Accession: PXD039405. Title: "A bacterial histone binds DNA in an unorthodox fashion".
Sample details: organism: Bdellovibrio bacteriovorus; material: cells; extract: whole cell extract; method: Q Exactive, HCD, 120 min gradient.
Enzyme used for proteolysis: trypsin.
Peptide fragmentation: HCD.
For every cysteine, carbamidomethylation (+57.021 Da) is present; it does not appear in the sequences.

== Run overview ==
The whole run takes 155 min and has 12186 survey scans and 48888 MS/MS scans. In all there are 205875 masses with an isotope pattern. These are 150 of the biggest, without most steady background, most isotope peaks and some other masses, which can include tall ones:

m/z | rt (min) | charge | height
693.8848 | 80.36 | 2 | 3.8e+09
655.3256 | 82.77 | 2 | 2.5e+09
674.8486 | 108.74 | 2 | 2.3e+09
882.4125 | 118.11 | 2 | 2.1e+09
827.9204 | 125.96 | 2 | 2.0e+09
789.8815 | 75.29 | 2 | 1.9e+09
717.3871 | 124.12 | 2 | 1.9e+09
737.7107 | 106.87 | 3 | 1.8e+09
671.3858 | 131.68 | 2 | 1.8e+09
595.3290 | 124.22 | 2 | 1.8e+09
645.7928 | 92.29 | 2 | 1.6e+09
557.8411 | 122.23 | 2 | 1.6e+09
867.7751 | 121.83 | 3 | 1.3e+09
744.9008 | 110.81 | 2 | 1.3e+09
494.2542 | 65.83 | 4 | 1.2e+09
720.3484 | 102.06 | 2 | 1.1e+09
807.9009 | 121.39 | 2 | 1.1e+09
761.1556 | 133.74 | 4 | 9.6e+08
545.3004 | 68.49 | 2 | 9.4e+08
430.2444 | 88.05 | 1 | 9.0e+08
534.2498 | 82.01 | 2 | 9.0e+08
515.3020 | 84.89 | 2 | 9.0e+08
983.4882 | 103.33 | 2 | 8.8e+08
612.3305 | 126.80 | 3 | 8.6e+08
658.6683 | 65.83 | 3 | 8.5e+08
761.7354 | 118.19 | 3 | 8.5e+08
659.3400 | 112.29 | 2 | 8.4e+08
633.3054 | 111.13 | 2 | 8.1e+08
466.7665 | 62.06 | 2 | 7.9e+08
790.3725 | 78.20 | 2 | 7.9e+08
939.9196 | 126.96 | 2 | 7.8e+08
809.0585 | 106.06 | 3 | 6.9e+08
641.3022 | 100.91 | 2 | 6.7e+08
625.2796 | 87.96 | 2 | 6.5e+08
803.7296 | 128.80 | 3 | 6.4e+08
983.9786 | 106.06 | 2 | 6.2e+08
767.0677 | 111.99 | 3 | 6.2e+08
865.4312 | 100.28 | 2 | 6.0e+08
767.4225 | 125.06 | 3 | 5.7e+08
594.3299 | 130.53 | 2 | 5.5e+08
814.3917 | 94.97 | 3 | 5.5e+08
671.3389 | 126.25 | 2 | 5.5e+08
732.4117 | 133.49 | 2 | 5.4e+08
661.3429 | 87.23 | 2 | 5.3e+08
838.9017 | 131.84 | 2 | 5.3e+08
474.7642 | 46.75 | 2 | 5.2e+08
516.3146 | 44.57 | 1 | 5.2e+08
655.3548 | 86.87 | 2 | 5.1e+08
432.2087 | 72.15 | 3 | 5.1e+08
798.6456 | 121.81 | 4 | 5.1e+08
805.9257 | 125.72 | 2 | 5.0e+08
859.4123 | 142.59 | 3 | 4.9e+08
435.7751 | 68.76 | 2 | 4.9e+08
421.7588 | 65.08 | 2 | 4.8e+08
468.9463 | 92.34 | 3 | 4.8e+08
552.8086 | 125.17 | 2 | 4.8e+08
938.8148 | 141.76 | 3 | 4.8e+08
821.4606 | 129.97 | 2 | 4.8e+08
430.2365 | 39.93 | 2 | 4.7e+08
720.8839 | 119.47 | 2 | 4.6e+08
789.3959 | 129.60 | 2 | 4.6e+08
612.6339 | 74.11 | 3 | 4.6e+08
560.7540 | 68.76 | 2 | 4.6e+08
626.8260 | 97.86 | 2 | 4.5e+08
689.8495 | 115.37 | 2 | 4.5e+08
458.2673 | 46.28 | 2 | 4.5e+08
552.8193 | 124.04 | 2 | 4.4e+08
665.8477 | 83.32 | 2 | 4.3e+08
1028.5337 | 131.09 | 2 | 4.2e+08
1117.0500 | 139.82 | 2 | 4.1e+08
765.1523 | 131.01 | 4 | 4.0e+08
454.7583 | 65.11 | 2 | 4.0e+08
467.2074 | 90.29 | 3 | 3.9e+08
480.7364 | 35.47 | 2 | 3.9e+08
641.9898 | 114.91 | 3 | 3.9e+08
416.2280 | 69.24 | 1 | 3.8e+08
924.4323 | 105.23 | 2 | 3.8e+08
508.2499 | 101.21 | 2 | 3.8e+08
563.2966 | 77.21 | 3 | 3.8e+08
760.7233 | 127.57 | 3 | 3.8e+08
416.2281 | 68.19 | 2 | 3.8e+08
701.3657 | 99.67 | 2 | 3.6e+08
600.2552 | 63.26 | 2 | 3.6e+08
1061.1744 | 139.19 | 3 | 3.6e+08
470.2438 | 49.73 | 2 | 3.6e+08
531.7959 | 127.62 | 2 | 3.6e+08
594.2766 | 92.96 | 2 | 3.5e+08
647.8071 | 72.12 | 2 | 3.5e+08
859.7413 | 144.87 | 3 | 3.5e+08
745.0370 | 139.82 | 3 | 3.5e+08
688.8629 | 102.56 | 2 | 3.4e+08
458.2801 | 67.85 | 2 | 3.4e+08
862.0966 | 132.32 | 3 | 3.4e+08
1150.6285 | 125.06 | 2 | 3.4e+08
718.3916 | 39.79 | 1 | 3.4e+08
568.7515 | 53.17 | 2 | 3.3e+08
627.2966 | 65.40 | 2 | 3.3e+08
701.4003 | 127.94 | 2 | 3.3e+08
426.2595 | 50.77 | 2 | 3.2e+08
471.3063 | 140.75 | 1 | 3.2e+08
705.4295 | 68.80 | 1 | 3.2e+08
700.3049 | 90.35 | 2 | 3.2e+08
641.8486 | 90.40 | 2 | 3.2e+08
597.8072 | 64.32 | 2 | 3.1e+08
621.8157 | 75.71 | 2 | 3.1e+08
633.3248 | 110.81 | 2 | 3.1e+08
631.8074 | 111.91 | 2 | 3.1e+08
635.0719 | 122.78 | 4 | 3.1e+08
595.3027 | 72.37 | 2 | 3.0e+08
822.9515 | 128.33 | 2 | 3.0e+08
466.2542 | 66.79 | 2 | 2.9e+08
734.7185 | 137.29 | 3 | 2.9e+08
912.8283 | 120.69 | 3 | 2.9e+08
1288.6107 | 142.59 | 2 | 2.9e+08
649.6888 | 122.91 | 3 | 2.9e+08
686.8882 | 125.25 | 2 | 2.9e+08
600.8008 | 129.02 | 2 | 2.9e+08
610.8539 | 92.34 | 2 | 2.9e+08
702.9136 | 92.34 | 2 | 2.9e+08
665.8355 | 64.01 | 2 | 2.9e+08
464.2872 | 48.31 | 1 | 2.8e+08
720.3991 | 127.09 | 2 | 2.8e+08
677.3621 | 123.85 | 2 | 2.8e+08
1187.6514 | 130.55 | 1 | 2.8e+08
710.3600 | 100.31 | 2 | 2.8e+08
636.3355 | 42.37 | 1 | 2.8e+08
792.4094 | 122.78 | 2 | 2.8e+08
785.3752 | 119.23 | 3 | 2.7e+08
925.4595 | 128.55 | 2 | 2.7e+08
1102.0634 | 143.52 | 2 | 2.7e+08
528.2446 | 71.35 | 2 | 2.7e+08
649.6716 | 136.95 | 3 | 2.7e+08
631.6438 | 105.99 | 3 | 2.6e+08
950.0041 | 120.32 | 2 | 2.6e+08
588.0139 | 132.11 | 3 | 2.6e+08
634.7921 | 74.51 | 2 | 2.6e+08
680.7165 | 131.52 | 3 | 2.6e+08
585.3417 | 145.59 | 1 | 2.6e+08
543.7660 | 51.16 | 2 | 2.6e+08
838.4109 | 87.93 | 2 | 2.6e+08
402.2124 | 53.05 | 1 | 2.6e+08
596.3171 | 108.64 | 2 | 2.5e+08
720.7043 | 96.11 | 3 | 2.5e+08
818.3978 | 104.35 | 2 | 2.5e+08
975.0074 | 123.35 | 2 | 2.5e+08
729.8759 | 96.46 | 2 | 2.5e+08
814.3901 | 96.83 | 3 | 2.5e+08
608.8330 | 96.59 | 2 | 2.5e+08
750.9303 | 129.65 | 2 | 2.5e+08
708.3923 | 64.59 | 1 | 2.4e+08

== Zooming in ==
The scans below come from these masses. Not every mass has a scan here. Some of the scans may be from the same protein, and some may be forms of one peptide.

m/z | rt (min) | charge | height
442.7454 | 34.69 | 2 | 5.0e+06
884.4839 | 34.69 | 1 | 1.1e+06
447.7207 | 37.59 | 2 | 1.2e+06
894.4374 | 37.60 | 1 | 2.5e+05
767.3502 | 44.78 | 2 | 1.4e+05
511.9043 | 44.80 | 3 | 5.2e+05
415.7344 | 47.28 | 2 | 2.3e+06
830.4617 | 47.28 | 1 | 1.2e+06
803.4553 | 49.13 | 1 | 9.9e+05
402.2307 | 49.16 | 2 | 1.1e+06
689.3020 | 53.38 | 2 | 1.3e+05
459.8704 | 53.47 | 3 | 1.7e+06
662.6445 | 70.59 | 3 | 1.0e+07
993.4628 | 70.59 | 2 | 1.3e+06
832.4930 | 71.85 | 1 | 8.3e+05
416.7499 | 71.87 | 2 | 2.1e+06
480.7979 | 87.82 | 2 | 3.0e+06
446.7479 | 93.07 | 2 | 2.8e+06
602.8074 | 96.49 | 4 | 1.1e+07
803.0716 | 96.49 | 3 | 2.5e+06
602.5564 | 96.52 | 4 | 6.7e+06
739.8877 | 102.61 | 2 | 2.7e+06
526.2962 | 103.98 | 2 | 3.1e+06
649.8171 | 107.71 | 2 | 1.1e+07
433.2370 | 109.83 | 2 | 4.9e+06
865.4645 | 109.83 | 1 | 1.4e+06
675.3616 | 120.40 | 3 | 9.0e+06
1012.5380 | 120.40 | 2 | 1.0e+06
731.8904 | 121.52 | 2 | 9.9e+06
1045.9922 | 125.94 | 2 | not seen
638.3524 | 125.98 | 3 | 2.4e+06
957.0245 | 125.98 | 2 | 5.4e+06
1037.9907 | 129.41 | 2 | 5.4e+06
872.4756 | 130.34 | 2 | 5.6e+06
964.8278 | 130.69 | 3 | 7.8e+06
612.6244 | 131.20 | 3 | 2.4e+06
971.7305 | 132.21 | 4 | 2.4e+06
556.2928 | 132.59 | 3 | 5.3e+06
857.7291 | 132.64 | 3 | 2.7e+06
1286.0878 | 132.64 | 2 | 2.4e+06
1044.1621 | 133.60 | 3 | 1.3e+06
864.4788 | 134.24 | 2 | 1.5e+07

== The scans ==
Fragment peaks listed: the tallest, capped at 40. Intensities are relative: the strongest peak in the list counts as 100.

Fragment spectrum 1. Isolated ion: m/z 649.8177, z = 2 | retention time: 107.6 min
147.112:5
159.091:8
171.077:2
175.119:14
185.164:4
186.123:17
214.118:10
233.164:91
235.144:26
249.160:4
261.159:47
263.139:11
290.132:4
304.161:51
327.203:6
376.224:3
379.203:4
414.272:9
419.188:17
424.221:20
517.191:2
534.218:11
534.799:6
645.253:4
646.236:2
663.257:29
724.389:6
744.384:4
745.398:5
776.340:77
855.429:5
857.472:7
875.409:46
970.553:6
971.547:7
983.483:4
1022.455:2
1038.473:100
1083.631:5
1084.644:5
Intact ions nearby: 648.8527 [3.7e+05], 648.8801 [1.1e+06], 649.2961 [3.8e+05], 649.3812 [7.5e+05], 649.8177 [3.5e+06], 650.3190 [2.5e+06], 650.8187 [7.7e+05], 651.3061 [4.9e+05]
Suggested sequence: FIYVLEDDER - 0.99
Protein: Uncharacterized protein (Bd2223, Q6ML03)
What each peak is:
1038.473	y(8)
233.164	a(2)
776.340	y(6)
304.161	y(2)
261.159	b(2)
875.409	y(7)
663.257	y(5)
235.144	int YV-CO
424.221	b(3)
419.188	y(3)
175.119	y(1)
534.218	y(4)
263.139	int YV
645.253	y(5)-H2O
376.224	int IYV
646.236	y(5)-NH3
517.191	y(4)-NH3
Probable second peptide in the scan: NVLLIDQSPIGK (2+, m/z 648.88): y(1) 147.112, b(2) 214.118, b(3) 327.203, y(4) 414.272, y(7) 744.384, y(8) 857.472, y(9) 970.553

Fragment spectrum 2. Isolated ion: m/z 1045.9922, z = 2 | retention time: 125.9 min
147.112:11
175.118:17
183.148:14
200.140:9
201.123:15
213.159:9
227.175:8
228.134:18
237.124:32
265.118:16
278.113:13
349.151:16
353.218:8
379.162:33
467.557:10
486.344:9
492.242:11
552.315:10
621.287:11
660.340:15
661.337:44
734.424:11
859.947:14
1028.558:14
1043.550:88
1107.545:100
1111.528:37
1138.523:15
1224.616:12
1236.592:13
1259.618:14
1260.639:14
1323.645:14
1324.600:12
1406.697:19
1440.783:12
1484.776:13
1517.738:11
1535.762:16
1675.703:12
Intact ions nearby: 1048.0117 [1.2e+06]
Suggested sequence: TYNLEFSEPPDLYM(+15.99)ISR - 0.99
Protein: Uncharacterized protein (Bd2223, Q6ML03)
What each peak is:
1107.545	y(9)
1043.550	y(9)-CH4SO
379.162	b(3)
237.124	a(2)
1406.697	y(12)-CH4SO
175.118	y(1)
265.118	b(2)
1259.618	y(11)-CH4SO
1323.645	y(11)
1236.592	y(10)
621.287	b(5)
492.242	b(4)
734.424	y(6)-CH4SO

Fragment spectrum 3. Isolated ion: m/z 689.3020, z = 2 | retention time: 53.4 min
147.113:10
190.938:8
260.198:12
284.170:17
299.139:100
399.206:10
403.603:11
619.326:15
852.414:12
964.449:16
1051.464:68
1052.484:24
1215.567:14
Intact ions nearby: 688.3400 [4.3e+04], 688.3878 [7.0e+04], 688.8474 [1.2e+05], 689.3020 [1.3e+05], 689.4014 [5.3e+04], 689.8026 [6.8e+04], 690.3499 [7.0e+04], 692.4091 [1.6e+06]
Suggested sequence: YYSESFTTDHK - 0.99
Protein: Uncharacterized protein (Bd2223, Q6ML03)
What each peak is:
299.139	a(2)
1051.464	y(9)
284.170	y(2)
964.449	y(8)
147.113	y(1)
399.206	y(3)

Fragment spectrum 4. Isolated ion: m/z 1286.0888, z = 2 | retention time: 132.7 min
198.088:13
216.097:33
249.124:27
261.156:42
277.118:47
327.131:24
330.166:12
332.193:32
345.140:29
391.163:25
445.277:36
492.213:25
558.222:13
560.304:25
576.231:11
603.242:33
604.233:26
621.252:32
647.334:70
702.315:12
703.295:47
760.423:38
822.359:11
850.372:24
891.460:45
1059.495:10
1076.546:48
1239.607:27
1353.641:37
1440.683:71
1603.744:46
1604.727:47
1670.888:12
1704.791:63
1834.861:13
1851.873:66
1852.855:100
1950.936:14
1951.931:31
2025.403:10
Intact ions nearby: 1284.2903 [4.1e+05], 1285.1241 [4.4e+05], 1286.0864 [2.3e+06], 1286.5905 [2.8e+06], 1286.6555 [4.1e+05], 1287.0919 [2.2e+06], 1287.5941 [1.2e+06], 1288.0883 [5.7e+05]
Suggested sequence: FENTEVFTYSNYGQMLSDLANK - 0.99
Protein: Uncharacterized protein (Bd2223, Q6ML03)
What each peak is:
1440.683	y(13)
647.334	y(6)
1851.873	y(16)
1704.791	y(15)
1076.546	y(10)
703.295	b(6)-NH3
277.118	b(2)
1603.744	y(14)
891.460	y(8)
261.156	y(2)
760.423	y(7)
1353.641	y(12)
445.277	y(4)
216.097	int NT
603.242	b(5)-H2O
332.193	y(3)
621.252	b(5)
1951.931	y(17) isotope
345.140	int ENT
249.124	a(2)
1239.607	y(11)
604.233	b(5)-NH3
560.304	y(5)
391.163	b(3)
492.213	b(4)
850.372	b(7)-NH3
327.131	int ENT-H2O
1950.936	y(17)
198.088	int NT-H2O
702.315	b(6)-H2O
330.166	int TEV

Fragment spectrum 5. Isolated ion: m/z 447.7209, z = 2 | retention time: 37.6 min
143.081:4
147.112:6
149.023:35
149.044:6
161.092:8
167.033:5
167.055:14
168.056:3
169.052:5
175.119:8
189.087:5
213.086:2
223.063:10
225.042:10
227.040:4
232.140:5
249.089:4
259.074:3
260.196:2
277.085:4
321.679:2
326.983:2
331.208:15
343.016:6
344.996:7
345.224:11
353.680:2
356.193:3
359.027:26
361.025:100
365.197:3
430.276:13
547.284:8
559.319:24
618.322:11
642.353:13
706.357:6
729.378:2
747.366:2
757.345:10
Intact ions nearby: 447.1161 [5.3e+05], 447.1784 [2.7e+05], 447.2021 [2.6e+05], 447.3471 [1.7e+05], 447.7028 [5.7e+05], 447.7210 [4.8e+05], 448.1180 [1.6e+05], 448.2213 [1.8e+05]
Suggested sequence: TSM(+15.99)EVGVR - 0.99
Protein: Acyl-CoA thioester hydrolase (Bd1827, Q6MM21)
What each peak is:
559.319	y(5)
331.208	y(3)
430.276	y(4)
642.353	y(6)-CH4SO
161.092	a(2)
175.119	y(1)
706.357	y(6)
189.087	b(2)
321.679	y(6)-CH4SO++
353.680	y(6)++
Probable second peptide in the scan: M(+15.99)EASDLGR (2+, m/z 447.70): y(2) 232.140, b(2) 277.085, y(3) 345.224, y(5) 547.284, y(6) 618.322, y(7) 747.366

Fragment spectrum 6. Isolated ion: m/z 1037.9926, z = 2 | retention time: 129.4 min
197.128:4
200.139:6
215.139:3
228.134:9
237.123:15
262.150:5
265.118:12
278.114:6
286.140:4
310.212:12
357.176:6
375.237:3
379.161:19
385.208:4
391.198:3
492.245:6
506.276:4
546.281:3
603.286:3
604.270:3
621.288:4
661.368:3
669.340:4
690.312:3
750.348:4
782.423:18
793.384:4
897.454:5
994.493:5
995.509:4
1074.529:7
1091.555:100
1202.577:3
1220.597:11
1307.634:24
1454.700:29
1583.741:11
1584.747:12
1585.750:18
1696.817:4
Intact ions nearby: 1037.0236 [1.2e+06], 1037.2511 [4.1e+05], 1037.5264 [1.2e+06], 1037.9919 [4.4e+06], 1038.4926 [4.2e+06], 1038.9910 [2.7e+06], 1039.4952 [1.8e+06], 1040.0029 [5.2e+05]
Against scan 2, this peptide measures about 16.00 Da lighter. The peaks in common include that scan's b(2), b(3), b(4) and b(5). Shifted by that mass: that scan's y(9) to 1091.555, y(10) to 1220.597, y(11) to 1307.634.
Suggested sequence: TYNLEFSEPPDLYMISR - 0.99
Protein: Uncharacterized protein (Bd2223, Q6ML03)
What each peak is:
1091.555	y(9)
1454.700	y(12)
1307.634	y(11)
379.161	b(3)
782.423	y(6)
1585.750	y(13) 2nd isotope
237.123	a(2)
1584.747	y(13) isotope
265.118	b(2)
1583.741	y(13)
1220.597	y(10)
228.134	int NL
1074.529	y(9)-NH3
357.176	int NLE
200.139	int NL-CO
492.245	b(4)
278.114	int YN
262.150	y(2)
897.454	y(7)
621.288	b(5)
750.348	b(6)-H2O
506.276	y(4)
1696.817	y(14)
669.340	y(5)
375.237	y(3)
391.198	int YNL
1202.577	y(10)-H2O
546.281	y(9)++

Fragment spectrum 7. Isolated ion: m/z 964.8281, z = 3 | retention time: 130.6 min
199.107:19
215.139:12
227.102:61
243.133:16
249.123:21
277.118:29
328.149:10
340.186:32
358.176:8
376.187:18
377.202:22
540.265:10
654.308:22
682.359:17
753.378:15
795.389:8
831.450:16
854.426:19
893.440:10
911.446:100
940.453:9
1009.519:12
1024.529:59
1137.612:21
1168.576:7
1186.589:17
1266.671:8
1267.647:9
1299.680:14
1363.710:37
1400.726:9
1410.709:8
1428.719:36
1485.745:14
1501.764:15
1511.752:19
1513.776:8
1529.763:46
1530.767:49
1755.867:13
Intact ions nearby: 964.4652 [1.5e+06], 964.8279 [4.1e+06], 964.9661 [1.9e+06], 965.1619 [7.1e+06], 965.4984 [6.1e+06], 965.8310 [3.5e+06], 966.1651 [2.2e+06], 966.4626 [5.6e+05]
Suggested sequence: EFVLWRPEELETPEIIGTVNYTEK - 0.99
Protein: Uncharacterized protein (Bd2223, Q6ML03)
What each peak is:
911.446	y(8)
227.102	int PE
1024.529	y(9)
1530.767	b(12) isotope
1529.763	b(12)
1363.710	y(12)
1428.719	b(11)
340.186	int PEI
277.118	b(2)
377.202	y(3)
654.308	y(5)
1137.612	y(10)
249.123	a(2)
854.426	y(7)
199.107	int TP
1511.752	b(12)-H2O
376.187	b(3)
682.359	y(12)++
1186.589	b(9)
243.133	int EL
831.450	b(6)
753.378	y(6)
1501.764	a(12)
1299.680	b(10)
1755.867	b(14)
215.139	int EL-CO
893.440	y(8)-H2O
328.149	int ETP
540.265	y(4)
1400.726	a(11)
1410.709	b(11)-H2O
358.176	b(3)-H2O
1168.576	b(9)-H2O

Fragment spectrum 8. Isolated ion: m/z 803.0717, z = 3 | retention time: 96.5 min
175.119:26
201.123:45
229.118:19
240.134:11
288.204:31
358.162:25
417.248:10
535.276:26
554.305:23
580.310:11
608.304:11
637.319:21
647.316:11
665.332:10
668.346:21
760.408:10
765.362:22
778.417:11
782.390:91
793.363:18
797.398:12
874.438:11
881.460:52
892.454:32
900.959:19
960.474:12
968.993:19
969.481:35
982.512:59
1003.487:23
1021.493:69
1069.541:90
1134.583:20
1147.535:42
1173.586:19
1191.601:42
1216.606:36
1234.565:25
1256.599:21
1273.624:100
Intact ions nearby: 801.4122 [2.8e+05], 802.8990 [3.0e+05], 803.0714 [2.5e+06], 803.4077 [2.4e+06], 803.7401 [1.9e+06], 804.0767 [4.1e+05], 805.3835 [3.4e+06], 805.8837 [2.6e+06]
Suggested sequence: EVELHGINEIGFSTVNNHEIR - 0.99
Protein: Uncharacterized protein (Bd2223, Q6ML03)
What each peak is:
1273.624	y(11)
782.390	y(6)
1069.541	y(9)
1021.493	b(9)
982.512	y(8)
881.460	y(7)
201.123	a(2)
1191.601	b(11)
1216.606	y(10)
892.454	b(8)
288.204	y(2)
175.119	y(1)
535.276	y(9)++
358.162	b(3)
554.305	y(4)
1003.487	b(9)-H2O
765.362	y(6)-NH3
637.319	y(11)++
668.346	y(5)
1256.599	y(11)-NH3
1134.583	b(10)
229.118	b(2)
968.993	y(17)++
1173.586	b(11)-H2O
960.474	y(17)-NH3++
797.398	p-NH3+++
647.316	b(6)-H2O
580.310	a(5)
778.417	b(7)
608.304	b(5)
874.438	b(8)-H2O
760.408	b(7)-H2O
665.332	b(6)
417.248	y(3)

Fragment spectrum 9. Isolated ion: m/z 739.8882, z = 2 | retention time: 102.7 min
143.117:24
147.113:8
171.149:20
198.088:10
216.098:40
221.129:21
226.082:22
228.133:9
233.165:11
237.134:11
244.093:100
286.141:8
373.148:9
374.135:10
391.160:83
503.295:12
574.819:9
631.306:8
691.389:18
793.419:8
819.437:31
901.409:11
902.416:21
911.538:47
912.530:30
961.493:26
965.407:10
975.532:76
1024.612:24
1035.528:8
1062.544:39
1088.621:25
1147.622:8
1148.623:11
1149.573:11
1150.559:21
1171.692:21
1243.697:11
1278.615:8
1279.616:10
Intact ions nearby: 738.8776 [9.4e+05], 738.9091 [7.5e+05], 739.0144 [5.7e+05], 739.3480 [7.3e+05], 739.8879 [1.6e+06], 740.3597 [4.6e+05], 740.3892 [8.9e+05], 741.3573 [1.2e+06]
Suggested sequence: NEFLGVQNM(+15.99)GLIK - 0.99
Protein: Uncharacterized protein (Bd2223, Q6ML03)
What each peak is:
244.093	b(2)
391.160	b(3)
975.532	y(9)
216.098	a(2)
819.437	y(7)
1088.621	y(10)
1024.612	y(10)-CH4SO
226.082	b(2)-H2O
691.389	y(6)
374.135	b(3)-NH3
373.148	b(3)-H2O
228.133	int VQ
147.113	y(1)

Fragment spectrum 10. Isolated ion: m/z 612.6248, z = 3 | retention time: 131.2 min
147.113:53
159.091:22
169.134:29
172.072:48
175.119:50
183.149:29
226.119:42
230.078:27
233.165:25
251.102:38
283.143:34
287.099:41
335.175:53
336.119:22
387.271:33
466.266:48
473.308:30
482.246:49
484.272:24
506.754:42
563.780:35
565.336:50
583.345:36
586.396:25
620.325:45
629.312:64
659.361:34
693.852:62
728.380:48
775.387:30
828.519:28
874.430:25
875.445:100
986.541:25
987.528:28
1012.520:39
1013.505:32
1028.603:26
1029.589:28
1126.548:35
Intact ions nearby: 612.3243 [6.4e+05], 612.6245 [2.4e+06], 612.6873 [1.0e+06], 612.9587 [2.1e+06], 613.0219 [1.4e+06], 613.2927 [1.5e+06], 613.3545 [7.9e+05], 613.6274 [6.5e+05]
Suggested sequence: GGGDYFLNHFVFFGMK - 0.99
Protein: Uncharacterized protein (Bd2223, Q6ML03)
What each peak is:
875.445	y(7)
629.312	y(5)
693.852	y(11)++
147.113	y(1)
335.175	y(3)
482.246	y(4)
172.072	b(3)
728.380	y(6)
620.325	y(10)++
506.754	y(8)++
287.099	b(4)
1126.548	y(9)
563.780	y(9)++
775.387	y(12)++
230.078	int GGD
336.119	int GDY

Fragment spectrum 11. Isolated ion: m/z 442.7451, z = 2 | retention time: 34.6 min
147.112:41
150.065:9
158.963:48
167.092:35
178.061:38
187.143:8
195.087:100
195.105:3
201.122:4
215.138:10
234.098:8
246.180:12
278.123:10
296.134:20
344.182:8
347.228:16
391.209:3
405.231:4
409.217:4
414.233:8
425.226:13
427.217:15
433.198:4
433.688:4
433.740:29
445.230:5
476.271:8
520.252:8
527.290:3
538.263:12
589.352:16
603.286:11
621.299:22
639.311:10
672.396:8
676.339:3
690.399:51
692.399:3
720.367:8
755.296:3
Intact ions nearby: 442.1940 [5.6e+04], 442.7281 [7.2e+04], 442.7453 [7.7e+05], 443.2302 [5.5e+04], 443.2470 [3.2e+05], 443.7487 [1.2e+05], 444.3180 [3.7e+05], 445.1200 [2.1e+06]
Suggested sequence: GHTLETVK - 0.99
Protein: Uncharacterized protein (Bd2223, Q6ML03)
What each peak is:
195.087	b(2)
690.399	y(6)
147.112	y(1)
167.092	a(2)
433.740	p-H2O++
621.299	b(6)-H2O
296.134	b(3)
589.352	y(5)
347.228	y(3)
246.180	y(2)
538.263	b(5)
278.123	b(3)-H2O
215.138	int TL
639.311	b(6)
720.367	b(7)-H2O
414.233	y(7)++
187.143	int TL-CO
672.396	y(6)-H2O
344.182	int TLE
476.271	y(4)
520.252	b(5)-H2O
445.230	int TLET
409.217	b(4)
405.231	y(7)-H2O++
201.122	int TV
391.209	b(4)-H2O

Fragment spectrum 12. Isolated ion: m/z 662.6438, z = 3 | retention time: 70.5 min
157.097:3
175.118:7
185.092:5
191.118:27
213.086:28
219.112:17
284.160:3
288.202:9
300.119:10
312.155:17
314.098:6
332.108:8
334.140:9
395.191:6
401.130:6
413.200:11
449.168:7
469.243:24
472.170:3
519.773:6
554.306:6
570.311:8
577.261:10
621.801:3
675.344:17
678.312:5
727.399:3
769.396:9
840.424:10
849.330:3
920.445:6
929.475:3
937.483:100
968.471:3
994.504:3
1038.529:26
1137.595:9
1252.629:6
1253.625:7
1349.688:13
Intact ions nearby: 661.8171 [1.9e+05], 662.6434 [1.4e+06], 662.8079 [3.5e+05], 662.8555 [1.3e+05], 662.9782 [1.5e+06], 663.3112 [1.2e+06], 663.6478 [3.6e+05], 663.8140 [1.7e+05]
Suggested sequence: FADDTSPDVTPANTHELR - 0.99
Protein: Uncharacterized protein (Bd2223, Q6ML03)
What each peak is:
937.483	y(8)
213.086	int PD
191.118	a(2)
1038.529	y(9)
469.243	y(8)++
675.344	y(12)++
219.112	b(2)
312.155	int PDV
1349.688	y(12)
413.200	int PDVT
840.424	y(7)
300.119	int SPD
769.396	y(6)
1137.595	y(10)
288.202	y(2)
334.140	b(3)
332.108	int DDT
175.118	y(1)
1253.625	y(11) isotope
449.168	b(4)
1252.629	y(11)
314.098	int DDT-H2O
519.773	y(9)++
920.445	y(8)-NH3
554.306	y(4)
185.092	int SP
157.097	int SP-CO
849.330	b(8)

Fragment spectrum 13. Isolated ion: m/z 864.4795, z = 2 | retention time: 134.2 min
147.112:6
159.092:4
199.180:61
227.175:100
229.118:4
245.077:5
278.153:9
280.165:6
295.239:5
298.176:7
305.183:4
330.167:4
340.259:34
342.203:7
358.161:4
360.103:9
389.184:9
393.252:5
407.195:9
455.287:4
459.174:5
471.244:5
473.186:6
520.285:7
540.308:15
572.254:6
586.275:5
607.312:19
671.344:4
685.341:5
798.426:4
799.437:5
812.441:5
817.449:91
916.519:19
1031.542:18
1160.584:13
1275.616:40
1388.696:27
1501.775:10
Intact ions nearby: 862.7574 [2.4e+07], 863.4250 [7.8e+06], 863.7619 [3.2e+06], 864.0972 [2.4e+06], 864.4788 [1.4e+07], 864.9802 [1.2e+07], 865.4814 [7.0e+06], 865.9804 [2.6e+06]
Suggested sequence: ILLLDEDVPLSIEMK - 0.99
Protein: Uncharacterized protein (Bd2223, Q6ML03)
What each peak is:
227.175	b(2)
817.449	y(7)
199.180	a(2)
1275.616	y(11)
340.259	b(3)
1388.696	y(12)
607.312	y(5)
916.519	y(8)
1031.542	y(9)
1160.584	y(10)
1501.775	y(13)
389.184	y(3)-H2O
407.195	y(3)
278.153	y(2)
360.103	int DED
298.176	int PLS
520.285	y(4)
342.203	int LLD
280.165	int PLS-H2O
473.186	int LDED
147.112	y(1)
459.174	int DEDV
245.077	int DE
799.437	y(7)-H2O
471.244	int LLDE
812.441	b(7)
358.161	int LDE
229.118	int LD
455.287	int LLLD
671.344	int PLSIEM
330.167	int SIE

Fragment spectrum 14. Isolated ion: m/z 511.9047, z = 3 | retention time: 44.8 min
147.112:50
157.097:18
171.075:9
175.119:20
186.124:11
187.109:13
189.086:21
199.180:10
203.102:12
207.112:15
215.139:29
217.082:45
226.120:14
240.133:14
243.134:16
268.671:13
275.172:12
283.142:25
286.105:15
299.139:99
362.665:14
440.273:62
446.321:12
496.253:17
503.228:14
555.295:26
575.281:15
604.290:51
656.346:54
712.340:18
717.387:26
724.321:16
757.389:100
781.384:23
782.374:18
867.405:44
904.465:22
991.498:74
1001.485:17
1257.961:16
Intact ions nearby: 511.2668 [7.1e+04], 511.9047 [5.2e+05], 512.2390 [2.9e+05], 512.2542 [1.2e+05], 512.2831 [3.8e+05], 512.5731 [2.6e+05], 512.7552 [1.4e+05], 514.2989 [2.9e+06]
Suggested sequence: YYSESFTTDHKR - 0.99
Protein: Uncharacterized protein (Bd2223, Q6ML03)
What each peak is:
757.389	y(6)
299.139	a(2)
991.498	y(8)
440.273	y(3)
656.346	y(5)
604.290	y(10)++
217.082	int SE
555.295	y(4)
904.465	y(7)
189.086	int SE-CO
175.119	y(1)
496.253	y(8)++
203.102	int TT

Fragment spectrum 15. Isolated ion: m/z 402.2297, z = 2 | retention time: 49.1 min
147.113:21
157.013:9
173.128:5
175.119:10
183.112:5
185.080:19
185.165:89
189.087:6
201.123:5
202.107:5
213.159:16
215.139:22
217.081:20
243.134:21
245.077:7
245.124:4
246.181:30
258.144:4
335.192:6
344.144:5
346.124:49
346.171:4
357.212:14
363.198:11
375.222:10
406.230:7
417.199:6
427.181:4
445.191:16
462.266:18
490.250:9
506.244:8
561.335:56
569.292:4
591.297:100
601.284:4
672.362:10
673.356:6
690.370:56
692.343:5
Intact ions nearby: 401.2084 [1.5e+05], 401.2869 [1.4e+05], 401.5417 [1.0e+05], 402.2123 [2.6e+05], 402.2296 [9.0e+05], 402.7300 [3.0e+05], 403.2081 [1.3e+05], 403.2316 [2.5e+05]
Suggested sequence: LVTDEVK - 0.99
Protein: Uncharacterized protein (Bd2223, Q6ML03)
What each peak is:
591.297	y(5)
185.165	a(2)
690.370	y(6)
346.124	int TDE
246.181	y(2)
147.113	y(1)
217.081	int TD
445.191	int VTDE
213.159	b(2)
357.212	y(3)-H2O
672.362	y(6)-H2O
375.222	y(3)
490.250	y(4)
245.077	int DE
189.087	int TD-CO
201.123	int VT
183.112	int VT-H2O
344.144	int DEV
173.128	int VT-CO

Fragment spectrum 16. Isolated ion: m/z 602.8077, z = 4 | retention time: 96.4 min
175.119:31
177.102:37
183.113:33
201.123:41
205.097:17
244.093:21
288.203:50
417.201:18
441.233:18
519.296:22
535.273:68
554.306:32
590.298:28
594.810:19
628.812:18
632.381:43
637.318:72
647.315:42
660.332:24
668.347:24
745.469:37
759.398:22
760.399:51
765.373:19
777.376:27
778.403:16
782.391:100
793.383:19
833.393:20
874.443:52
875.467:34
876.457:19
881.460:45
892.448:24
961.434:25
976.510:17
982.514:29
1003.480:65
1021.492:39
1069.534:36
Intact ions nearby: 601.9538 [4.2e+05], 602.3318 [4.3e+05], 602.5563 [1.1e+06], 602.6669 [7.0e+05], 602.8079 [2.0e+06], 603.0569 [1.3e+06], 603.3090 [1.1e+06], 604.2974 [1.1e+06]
Suggested sequence: EVELHGINEIGFSTVNNHEIR as its M+1 isotope - 0.99
Protein: Uncharacterized protein (Bd2223, Q6ML03)
What each peak is:
782.391	y(6)
637.318	y(11)++
535.273	y(9)++
1003.480	b(9)-H2O
874.443	b(8)-H2O
760.399	b(7)-H2O
288.203	y(2)
881.460	y(7)
647.315	b(6)-H2O
201.123	a(2)
1021.492	b(9)
177.102	int GF-CO
1069.534	y(9)
554.306	y(4)
175.119	y(1)
982.514	y(8)
590.298	b(5)-H2O
892.448	b(8)
668.347	y(5)
244.093	int NE
765.373	y(6)-NH3
441.233	y(7)++
628.812	y(11)-NH3++
205.097	int GF
778.403	b(7)

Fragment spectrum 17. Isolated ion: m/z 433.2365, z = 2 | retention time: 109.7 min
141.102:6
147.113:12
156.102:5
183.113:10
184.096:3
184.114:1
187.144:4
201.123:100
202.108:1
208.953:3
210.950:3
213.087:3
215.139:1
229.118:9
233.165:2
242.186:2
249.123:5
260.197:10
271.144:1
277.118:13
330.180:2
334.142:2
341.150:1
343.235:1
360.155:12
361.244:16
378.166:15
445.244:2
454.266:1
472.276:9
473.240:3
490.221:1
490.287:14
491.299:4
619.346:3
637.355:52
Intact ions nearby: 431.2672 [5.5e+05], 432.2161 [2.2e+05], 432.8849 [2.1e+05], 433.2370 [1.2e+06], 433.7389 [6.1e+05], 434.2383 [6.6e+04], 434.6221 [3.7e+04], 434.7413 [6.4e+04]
Suggested sequence: DLFETLK - 0.99
Protein: Uncharacterized protein (Bd2223, Q6ML03)
What each peak is:
201.123	a(2)
637.355	y(5)
361.244	y(3)
378.166	int FET
490.287	y(4)
277.118	int FE
147.113	y(1)
360.155	int FET-H2O
260.197	y(2)
229.118	b(2)
472.276	y(4)-H2O
249.123	int FE-CO
187.144	int TL-CO
619.346	y(5)-H2O
242.186	y(2)-H2O
343.235	y(3)-H2O
215.139	int TL

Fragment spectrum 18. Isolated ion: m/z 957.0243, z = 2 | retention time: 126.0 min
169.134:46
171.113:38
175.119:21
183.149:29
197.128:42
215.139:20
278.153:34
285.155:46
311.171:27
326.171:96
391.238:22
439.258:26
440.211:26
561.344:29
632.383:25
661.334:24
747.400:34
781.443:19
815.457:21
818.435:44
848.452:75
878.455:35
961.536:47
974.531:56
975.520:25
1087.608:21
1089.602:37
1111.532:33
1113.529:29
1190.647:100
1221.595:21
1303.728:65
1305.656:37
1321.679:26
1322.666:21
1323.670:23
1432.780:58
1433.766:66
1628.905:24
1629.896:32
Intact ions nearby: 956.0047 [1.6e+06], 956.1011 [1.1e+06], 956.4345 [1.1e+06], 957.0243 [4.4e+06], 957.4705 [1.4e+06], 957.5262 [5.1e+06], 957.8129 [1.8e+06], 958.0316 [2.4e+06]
Suggested sequence: VANPVEITQISEAGLIMK - 0.99
Protein: Uncharacterized protein (Bd2223, Q6ML03)
What each peak is:
1190.647	y(11)
326.171	int PVE
848.452	y(8)
1303.728	y(12)
1432.780	y(13)
961.536	y(9)
169.134	int PV-CO
285.155	b(3)
197.128	int PV
171.113	b(2)
1089.602	y(10)
278.153	y(2)
1629.896	y(15) isotope
561.344	y(5)
311.171	int NPV
439.258	int PVEI
440.211	int NPVE
632.383	y(6)
1628.905	y(15)
391.238	y(3)
215.139	int IT

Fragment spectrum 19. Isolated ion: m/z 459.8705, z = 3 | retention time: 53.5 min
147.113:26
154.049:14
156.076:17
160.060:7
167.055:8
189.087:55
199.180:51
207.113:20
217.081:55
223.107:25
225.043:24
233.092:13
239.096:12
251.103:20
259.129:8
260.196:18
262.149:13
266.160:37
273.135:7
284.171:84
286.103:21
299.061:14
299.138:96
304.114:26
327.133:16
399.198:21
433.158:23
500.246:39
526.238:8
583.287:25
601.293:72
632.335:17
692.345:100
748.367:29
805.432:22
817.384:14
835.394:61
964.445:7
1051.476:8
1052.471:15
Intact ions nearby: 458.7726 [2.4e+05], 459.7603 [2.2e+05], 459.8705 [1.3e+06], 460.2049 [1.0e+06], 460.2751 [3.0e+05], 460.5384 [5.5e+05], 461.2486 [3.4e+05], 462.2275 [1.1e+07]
The same neutral mass as scan 3, at another charge and at about the same time. Recurring here: that scan's y(1), y(2), y(3), y(8) and y(9).
Suggested sequence: YYSESFTTDHK - 0.99
Protein: Uncharacterized protein (Bd2223, Q6ML03)
What each peak is:
299.138	a(2)
284.171	y(2)
601.293	y(5)
835.394	y(7)
189.087	int SE-CO
217.081	int SE
500.246	y(4)
266.160	y(2)-H2O
748.367	y(6)
304.114	int SES
147.113	y(1)
223.107	int YS-CO
583.287	y(5)-H2O
399.198	y(3)
286.103	int SES-H2O
251.103	int YS
327.133	b(2)
817.384	y(7)-H2O
233.092	int YS-H2O
526.238	y(9)++
1051.476	y(9)
964.445	y(8)

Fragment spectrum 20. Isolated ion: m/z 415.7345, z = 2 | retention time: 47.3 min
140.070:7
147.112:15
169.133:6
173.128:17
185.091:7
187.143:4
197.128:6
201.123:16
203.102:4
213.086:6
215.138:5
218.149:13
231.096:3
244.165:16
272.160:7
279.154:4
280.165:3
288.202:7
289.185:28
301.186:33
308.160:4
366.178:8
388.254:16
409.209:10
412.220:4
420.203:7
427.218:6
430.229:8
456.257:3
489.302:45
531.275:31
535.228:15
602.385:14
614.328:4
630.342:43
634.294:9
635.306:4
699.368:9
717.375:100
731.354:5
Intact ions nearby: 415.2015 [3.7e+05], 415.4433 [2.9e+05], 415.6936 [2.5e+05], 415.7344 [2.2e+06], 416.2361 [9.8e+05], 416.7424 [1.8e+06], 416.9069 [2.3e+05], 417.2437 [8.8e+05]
Suggested sequence: ISVTEGPK - 0.99
Protein: Uncharacterized protein (Bd2223, Q6ML03)
What each peak is:
717.375	y(7)
630.342	y(6)
301.186	y(3)
531.275	y(5)
173.128	a(2)
244.165	y(2)
201.123	b(2)
147.112	y(1)
699.368	y(7)-H2O
430.229	y(4)
213.086	int TE-H2O
412.220	y(4)-H2O
203.102	int TE-CO
231.096	int TE

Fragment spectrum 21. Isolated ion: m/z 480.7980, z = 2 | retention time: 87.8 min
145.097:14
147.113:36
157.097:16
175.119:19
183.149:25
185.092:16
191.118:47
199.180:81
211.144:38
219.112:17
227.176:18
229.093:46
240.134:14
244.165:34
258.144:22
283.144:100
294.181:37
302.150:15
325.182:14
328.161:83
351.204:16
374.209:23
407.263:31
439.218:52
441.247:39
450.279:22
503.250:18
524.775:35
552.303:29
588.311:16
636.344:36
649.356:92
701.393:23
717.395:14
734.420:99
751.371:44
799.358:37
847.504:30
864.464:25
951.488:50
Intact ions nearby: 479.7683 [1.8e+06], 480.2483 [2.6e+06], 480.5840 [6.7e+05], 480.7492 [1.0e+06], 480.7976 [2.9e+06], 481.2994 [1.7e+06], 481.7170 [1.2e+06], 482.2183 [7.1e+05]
Suggested sequence: IINNVIFK - 0.99
Protein: Uncharacterized protein (Bd2223, Q6ML03)
What each peak is:
734.420	y(6)
328.161	int NNV
199.180	a(2)
441.247	int INNV
294.181	y(2)
147.113	y(1)
407.263	y(3)
847.504	y(7)
227.176	b(2)
717.395	y(6)-NH3

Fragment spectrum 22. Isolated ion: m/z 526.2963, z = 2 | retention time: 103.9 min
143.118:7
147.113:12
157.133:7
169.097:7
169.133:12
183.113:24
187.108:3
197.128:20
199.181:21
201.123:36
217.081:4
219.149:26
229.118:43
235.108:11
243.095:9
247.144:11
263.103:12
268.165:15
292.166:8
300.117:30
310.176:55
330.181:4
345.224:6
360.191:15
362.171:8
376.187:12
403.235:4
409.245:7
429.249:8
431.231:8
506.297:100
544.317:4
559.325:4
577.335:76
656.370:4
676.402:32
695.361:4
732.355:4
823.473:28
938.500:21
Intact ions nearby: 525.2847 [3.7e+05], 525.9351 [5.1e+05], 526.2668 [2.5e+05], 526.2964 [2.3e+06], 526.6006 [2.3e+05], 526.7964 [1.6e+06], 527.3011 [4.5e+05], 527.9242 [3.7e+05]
Suggested sequence: LDFVAPVYK - 0.99
Protein: Acyl-CoA thioester hydrolase (Bd1827, Q6MM21)
What each peak is:
506.297	y(4)
577.335	y(5)
310.176	y(2)
229.118	b(2)
201.123	a(2)
676.402	y(6)
823.473	y(7)
219.149	int FV-CO
938.500	y(8)
197.128	int PV
268.165	int VAP
360.191	int PVY
376.187	b(3)
147.113	y(1)
169.133	int PV-CO
263.103	int DF
247.144	int FV
235.108	int DF-CO
362.171	int DFV
292.166	y(2)-H2O
431.231	int APVY
409.245	y(3)
169.097	int AP

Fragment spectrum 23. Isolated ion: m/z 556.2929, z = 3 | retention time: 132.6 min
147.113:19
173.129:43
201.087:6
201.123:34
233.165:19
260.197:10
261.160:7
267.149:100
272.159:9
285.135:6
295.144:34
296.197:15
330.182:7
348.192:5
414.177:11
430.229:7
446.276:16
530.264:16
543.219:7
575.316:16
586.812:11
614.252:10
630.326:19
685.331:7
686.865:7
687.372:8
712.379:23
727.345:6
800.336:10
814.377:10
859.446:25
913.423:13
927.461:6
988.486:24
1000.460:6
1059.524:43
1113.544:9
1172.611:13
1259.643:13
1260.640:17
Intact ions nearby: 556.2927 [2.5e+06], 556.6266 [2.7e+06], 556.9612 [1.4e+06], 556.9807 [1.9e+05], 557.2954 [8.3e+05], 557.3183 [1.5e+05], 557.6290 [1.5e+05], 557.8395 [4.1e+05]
Suggested sequence: FFLSLAEFHEWLK - 0.99
Protein: Uncharacterized protein (Bd2223, Q6ML03)
What each peak is:
267.149	a(2)
1059.524	y(8)
173.129	int LS-CO
201.123	int LS
295.144	b(2)
859.446	y(6)
988.486	y(7)
712.379	y(5)
233.165	int FL-CO
147.113	y(1)
630.326	y(10)++
1260.640	y(10) isotope
446.276	y(3)
530.264	y(8)++
575.316	y(4)
1259.643	y(10)
1172.611	y(9)
586.812	y(9)++
414.177	int EFH
260.197	y(2)
272.159	int SLA
687.372	y(11)++ isotope
430.229	y(6)++
330.182	int FLS-H2O
261.160	int FL
543.219	int EFHE
686.865	y(11)++
201.087	int AE
285.135	int FH
348.192	int FLS

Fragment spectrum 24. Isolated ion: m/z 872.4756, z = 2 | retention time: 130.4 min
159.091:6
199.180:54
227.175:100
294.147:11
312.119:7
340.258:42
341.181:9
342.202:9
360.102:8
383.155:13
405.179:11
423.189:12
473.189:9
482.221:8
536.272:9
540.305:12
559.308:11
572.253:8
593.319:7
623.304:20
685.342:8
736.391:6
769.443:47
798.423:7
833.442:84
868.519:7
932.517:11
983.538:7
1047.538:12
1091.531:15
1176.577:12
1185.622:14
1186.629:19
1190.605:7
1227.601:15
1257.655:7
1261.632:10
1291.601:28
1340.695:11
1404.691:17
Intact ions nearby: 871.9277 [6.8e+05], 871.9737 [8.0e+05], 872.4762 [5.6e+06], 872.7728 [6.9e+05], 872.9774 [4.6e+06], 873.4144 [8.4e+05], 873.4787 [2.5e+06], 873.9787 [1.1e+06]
Against scan 13, this peptide measures about 15.99 Da heavier. The peaks in common include that scan's b(2) and b(3). Shifted by that mass: scan 13's y(2) to 294.147, y(3) to 423.189, y(4) to 536.272, y(5) to 623.304, y(7) to 833.442.
Suggested sequence: ILLLDEDVPLSIEM(+15.99)K - 0.99
Protein: Uncharacterized protein (Bd2223, Q6ML03)
What each peak is:
227.175	b(2)
833.442	y(7)
199.180	a(2)
769.443	y(7)-CH4SO
340.258	b(3)
1291.601	y(11)
623.304	y(5)
1404.691	y(12)
1227.601	y(11)-CH4SO
423.189	y(3)
1047.538	y(9)
540.305	int PLSIE
1176.577	y(10)
1340.695	y(12)-CH4SO
932.517	y(8)
405.179	y(3)-H2O
294.147	y(2)
559.308	y(5)-CH4SO
342.202	int LLD
536.272	y(4)
473.189	int LDED
360.102	int DED
983.538	y(9)-CH4SO
736.391	y(6)

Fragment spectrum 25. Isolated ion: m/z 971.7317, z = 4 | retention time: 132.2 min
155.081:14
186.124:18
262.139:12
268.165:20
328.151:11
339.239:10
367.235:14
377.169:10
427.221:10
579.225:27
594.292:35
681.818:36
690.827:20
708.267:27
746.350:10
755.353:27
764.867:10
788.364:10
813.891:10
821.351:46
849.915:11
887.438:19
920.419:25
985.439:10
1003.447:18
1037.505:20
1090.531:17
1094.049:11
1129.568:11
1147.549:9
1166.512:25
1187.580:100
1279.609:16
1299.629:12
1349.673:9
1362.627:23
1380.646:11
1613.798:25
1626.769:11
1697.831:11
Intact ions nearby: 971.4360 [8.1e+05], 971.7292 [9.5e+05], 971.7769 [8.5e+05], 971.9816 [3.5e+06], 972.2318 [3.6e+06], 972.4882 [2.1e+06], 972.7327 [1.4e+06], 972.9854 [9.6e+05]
Suggested sequence: TGETFHTASAYLTFVALGSMGKPTEVPGLVLESDDDK - 0.90
Protein: Acyl-CoA thioester hydrolase (Bd1827, Q6MM21)
What each peak is:
1187.580	y(11)
821.351	y(7)
681.818	b(13)-H2O++
594.292	y(11)++
579.225	y(5)
708.267	y(6)
755.353	b(14)-H2O++
1613.798	y(15)
1166.512	b(11)
920.419	y(8)
1362.627	b(13)-H2O
268.165	int PGL
1037.505	y(20)++
690.827	b(13)++
1003.447	b(10)
186.124	int GK
1090.531	y(10)
1279.609	b(12)
367.235	int VPGL
155.081	int PG
262.139	y(2)
1299.629	b(25)++
1129.568	y(22)++
328.151	b(6)-H2O++
1094.049	y(21)++
1697.831	b(16)
1380.646	b(13)
1626.769	b(15)
377.169	y(3)
813.891	b(15)++
427.221	int PTEV
985.439	b(10)-H2O

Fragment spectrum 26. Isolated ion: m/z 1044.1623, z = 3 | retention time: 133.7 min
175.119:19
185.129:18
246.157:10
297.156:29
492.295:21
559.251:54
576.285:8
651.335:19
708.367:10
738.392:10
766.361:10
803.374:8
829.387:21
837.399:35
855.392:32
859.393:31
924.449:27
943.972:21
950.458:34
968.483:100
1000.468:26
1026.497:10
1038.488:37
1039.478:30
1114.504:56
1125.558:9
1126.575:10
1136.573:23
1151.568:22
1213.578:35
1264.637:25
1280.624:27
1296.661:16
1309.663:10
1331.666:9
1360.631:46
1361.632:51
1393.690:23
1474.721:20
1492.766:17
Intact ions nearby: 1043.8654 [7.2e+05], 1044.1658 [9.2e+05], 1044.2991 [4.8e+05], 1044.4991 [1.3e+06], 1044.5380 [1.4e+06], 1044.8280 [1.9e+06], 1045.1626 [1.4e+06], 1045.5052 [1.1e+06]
Suggested sequence: ETPNRQELPAQFDMIFVNYADFEVEK - 0.90
Protein: Uncharacterized protein (Bd2223, Q6ML03)
What each peak is:
968.483	b(8)
1114.504	y(9)
559.251	int PAQFD
1361.632	y(11) isotope
1360.631	y(11)
1038.488	p-NH3+++
837.399	y(7)
1213.578	y(10)
950.458	b(8)-H2O
855.392	b(7)
297.156	int PAQ
1000.468	y(8)
1264.637	b(11)
1393.690	b(12)-H2O
1136.573	b(10)
829.387	b(14)++
651.335	y(5)
766.361	y(6)
738.392	int PNRQEL

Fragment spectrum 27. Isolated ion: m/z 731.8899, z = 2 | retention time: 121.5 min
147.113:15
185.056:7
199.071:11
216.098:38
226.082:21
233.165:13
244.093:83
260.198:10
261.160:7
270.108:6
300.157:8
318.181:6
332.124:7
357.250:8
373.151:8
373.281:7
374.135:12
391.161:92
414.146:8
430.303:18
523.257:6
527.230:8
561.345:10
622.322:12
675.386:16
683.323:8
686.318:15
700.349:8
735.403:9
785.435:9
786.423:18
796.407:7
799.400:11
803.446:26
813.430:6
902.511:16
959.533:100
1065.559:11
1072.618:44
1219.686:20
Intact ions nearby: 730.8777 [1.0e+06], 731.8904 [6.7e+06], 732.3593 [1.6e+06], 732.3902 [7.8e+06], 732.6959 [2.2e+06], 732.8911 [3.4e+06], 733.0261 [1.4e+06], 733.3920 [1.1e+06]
Against scan 9, the neutral mass is about 16.00 Da lighter. The peaks in common include that scan's b(2), b(3) and y(1). Moved by the same mass: that scan's y(6) to 675.386, y(7) to 803.446, y(9) to 959.533, y(10) to 1072.618.
Suggested sequence: NEFLGVQNMGLIK - 0.99
Protein: Uncharacterized protein (Bd2223, Q6ML03)
What each peak is:
959.533	y(9)
391.161	b(3)
244.093	b(2)
1072.618	y(10)
216.098	a(2)
803.446	y(7)
226.082	b(2)-H2O
1219.686	y(11)
430.303	y(4)
786.423	y(7)-NH3
902.511	y(8)
675.386	y(6)
147.113	y(1)
233.165	int FL-CO
374.135	b(3)-NH3
561.345	y(5)
260.198	y(2)
373.151	b(3)-H2O
373.281	y(3)
261.160	int FL
318.181	int FLG

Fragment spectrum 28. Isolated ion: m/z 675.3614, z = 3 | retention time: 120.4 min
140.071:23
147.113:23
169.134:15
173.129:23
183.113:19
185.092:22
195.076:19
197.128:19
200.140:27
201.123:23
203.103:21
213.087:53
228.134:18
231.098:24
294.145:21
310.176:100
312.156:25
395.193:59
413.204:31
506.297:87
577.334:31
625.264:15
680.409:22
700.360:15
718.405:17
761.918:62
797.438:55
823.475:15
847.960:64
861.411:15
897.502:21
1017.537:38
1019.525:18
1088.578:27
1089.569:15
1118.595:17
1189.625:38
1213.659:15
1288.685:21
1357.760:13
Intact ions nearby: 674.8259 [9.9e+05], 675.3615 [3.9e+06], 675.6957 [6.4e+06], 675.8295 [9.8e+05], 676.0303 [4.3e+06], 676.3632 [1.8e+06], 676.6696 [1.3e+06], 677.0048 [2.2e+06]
Compared with scan 22, this peptide measures about 972.48 Da heavier. The peaks in common include that scan's y(1), y(2), y(4), y(5) and y(7).
Suggested sequence: ETVTASIDRLDFVAPVYK - 0.99
Protein: Acyl-CoA thioester hydrolase (Bd1827, Q6MM21)
What each peak is:
310.176	y(2)
506.297	y(4)
847.960	y(15)++
761.918	y(13)++
797.438	y(14)++
213.087	b(2)-H2O
413.204	b(4)-H2O
577.334	y(5)
312.156	b(3)-H2O
231.098	b(2)
147.113	y(1)
173.129	int TV-CO
201.123	int TV
203.103	a(2)
897.502	y(16)++
197.128	int PV
183.113	int TV-H2O
718.405	y(12)++
823.475	y(7)
169.134	int PV-CO

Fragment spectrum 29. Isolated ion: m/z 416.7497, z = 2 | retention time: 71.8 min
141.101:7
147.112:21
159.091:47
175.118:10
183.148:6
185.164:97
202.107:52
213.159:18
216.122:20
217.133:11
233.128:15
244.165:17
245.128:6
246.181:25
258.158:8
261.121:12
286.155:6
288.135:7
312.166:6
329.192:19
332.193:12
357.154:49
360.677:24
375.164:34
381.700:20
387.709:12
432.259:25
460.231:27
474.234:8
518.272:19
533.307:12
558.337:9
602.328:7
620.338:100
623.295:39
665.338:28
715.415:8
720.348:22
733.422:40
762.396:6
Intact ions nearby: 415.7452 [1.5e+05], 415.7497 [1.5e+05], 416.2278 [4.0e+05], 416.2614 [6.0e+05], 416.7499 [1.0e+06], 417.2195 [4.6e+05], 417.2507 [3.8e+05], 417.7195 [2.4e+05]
Suggested sequence: VLSTWVK - 0.99
Protein: Uncharacterized protein (Bd2223, Q6ML03)
What each peak is:
620.338	y(5)
185.164	a(2)
357.154	int STW-H2O
159.091	imm. W
733.422	y(6)
375.164	int STW
432.259	y(3)
246.181	y(2)
147.112	y(1)
213.159	b(2)
533.307	y(4)
258.158	int WV-CO
715.415	y(6)-H2O
474.234	int STWV
602.328	y(5)-H2O
288.135	int TW
286.155	int WV
Probable second peptide in the scan: APFWGQK (2+, m/z 417.22): y(3) 332.193, y(4) 518.272, y(5) 665.338, y(6) 762.396

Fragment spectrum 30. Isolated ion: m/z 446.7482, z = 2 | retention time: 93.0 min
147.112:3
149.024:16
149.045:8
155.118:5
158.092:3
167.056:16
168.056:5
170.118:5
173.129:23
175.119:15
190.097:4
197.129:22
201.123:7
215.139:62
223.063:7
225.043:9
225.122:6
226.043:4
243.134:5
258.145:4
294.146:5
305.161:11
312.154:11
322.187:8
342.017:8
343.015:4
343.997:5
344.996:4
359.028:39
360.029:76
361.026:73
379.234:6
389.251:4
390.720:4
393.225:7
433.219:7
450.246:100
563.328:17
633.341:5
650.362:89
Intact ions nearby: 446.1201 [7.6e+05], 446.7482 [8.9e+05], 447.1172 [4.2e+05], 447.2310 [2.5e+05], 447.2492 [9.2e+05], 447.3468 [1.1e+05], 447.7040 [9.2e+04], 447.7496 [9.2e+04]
Suggested sequence: EISIGAFR - 0.99
Protein: Uncharacterized protein (Bd2223, Q6ML03)
What each peak is:
450.246	y(4)
650.362	y(6)
215.139	a(2)
173.129	int IS-CO
563.328	y(5)
175.119	y(1)
305.161	y(2)-NH3
312.154	b(3)-H2O
322.187	y(2)
433.219	y(4)-NH3
393.225	y(3)
201.123	int IS
225.122	b(2)-H2O
243.134	b(2)
633.341	y(6)-NH3
258.145	int SIG
158.092	y(1)-NH3

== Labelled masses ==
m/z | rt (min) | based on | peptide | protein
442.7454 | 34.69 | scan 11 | GHTLETVK | Uncharacterized protein (Q6ML03)
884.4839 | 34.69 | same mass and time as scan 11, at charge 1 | GHTLETVK | Uncharacterized protein (Q6ML03)
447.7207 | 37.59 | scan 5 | TSM(+15.99)EVGVR | Acyl-CoA thioester hydrolase (Q6MM21)
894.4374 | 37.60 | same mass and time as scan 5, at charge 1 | TSM(+15.99)EVGVR | Acyl-CoA thioester hydrolase (Q6MM21)
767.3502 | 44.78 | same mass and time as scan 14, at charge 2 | YYSESFTTDHKR | Uncharacterized protein (Q6ML03)
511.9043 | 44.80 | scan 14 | YYSESFTTDHKR | Uncharacterized protein (Q6ML03)
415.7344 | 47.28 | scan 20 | ISVTEGPK | Uncharacterized protein (Q6ML03)
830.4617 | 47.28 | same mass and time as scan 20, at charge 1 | ISVTEGPK | Uncharacterized protein (Q6ML03)
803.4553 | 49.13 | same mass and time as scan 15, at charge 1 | LVTDEVK | Uncharacterized protein (Q6ML03)
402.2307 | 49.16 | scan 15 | LVTDEVK | Uncharacterized protein (Q6ML03)
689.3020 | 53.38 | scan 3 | YYSESFTTDHK | Uncharacterized protein (Q6ML03)
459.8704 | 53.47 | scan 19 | YYSESFTTDHK | Uncharacterized protein (Q6ML03)
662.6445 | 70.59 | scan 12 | FADDTSPDVTPANTHELR | Uncharacterized protein (Q6ML03)
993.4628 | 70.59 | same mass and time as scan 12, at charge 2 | FADDTSPDVTPANTHELR | Uncharacterized protein (Q6ML03)
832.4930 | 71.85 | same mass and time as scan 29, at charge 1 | VLSTWVK | Uncharacterized protein (Q6ML03)
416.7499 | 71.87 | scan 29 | VLSTWVK | Uncharacterized protein (Q6ML03)
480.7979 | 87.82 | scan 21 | IINNVIFK | Uncharacterized protein (Q6ML03)
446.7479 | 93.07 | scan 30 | EISIGAFR | Uncharacterized protein (Q6ML03)
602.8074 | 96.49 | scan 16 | EVELHGINEIGFSTVNNHEIR as its M+1 isotope | Uncharacterized protein (Q6ML03)
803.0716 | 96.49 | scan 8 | EVELHGINEIGFSTVNNHEIR | Uncharacterized protein (Q6ML03)
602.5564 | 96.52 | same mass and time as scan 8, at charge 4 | EVELHGINEIGFSTVNNHEIR | Uncharacterized protein (Q6ML03)
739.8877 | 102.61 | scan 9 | NEFLGVQNM(+15.99)GLIK | Uncharacterized protein (Q6ML03)
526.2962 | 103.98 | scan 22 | LDFVAPVYK | Acyl-CoA thioester hydrolase (Q6MM21)
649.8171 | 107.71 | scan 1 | FIYVLEDDER | Uncharacterized protein (Q6ML03)
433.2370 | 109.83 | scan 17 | DLFETLK | Uncharacterized protein (Q6ML03)
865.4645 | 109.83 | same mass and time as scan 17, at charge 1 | DLFETLK | Uncharacterized protein (Q6ML03)
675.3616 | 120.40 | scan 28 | ETVTASIDRLDFVAPVYK | Acyl-CoA thioester hydrolase (Q6MM21)
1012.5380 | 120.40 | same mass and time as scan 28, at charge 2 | ETVTASIDRLDFVAPVYK | Acyl-CoA thioester hydrolase (Q6MM21)
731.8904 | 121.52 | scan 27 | NEFLGVQNMGLIK | Uncharacterized protein (Q6ML03)
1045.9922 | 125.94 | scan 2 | TYNLEFSEPPDLYM(+15.99)ISR | Uncharacterized protein (Q6ML03)
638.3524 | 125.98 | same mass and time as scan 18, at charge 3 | VANPVEITQISEAGLIMK | Uncharacterized protein (Q6ML03)
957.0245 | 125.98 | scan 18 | VANPVEITQISEAGLIMK | Uncharacterized protein (Q6ML03)
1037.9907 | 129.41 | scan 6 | TYNLEFSEPPDLYMISR | Uncharacterized protein (Q6ML03)
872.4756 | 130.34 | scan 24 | ILLLDEDVPLSIEM(+15.99)K | Uncharacterized protein (Q6ML03)
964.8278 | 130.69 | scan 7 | EFVLWRPEELETPEIIGTVNYTEK | Uncharacterized protein (Q6ML03)
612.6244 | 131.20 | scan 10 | GGGDYFLNHFVFFGMK | Uncharacterized protein (Q6ML03)
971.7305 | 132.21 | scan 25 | TGETFHTASAYLTFVALGSMGKPTEVPGLVLESDDDK | Acyl-CoA thioester hydrolase (Q6MM21)
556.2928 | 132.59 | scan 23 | FFLSLAEFHEWLK | Uncharacterized protein (Q6ML03)
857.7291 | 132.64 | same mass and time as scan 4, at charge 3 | FENTEVFTYSNYGQMLSDLANK | Uncharacterized protein (Q6ML03)
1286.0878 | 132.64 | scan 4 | FENTEVFTYSNYGQMLSDLANK | Uncharacterized protein (Q6ML03)
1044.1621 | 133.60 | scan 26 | ETPNRQELPAQFDMIFVNYADFEVEK | Uncharacterized protein (Q6ML03)
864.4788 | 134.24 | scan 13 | ILLLDEDVPLSIEMK | Uncharacterized protein (Q6ML03)

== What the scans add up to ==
- Scans 1, 2, 3, 4, 6, 7, 8, 9, 10, 11, 12, 13, 14, 15, 16, 17, 18, 19, 20, 21, 23, 24, 26, 27, 29 and 30: 21 peptides of Uncharacterized protein (Bd2223, Q6ML03). These scans cover residues 3-12, 16-22, 32-52, 61-78, 84-96, 135-142, 182-202, 209-220, 263-270, 279-293, 300-347, 364-380, 383-396, 438-455, 459-490 and 493-508 of its 529 residues.
- Scans 5, 22, 25 and 28: 4 peptides of Acyl-CoA thioester hydrolase (Bd1827, Q6MM21). These scans cover residues 69-86, 102-109 and 117-153 of its 172 residues.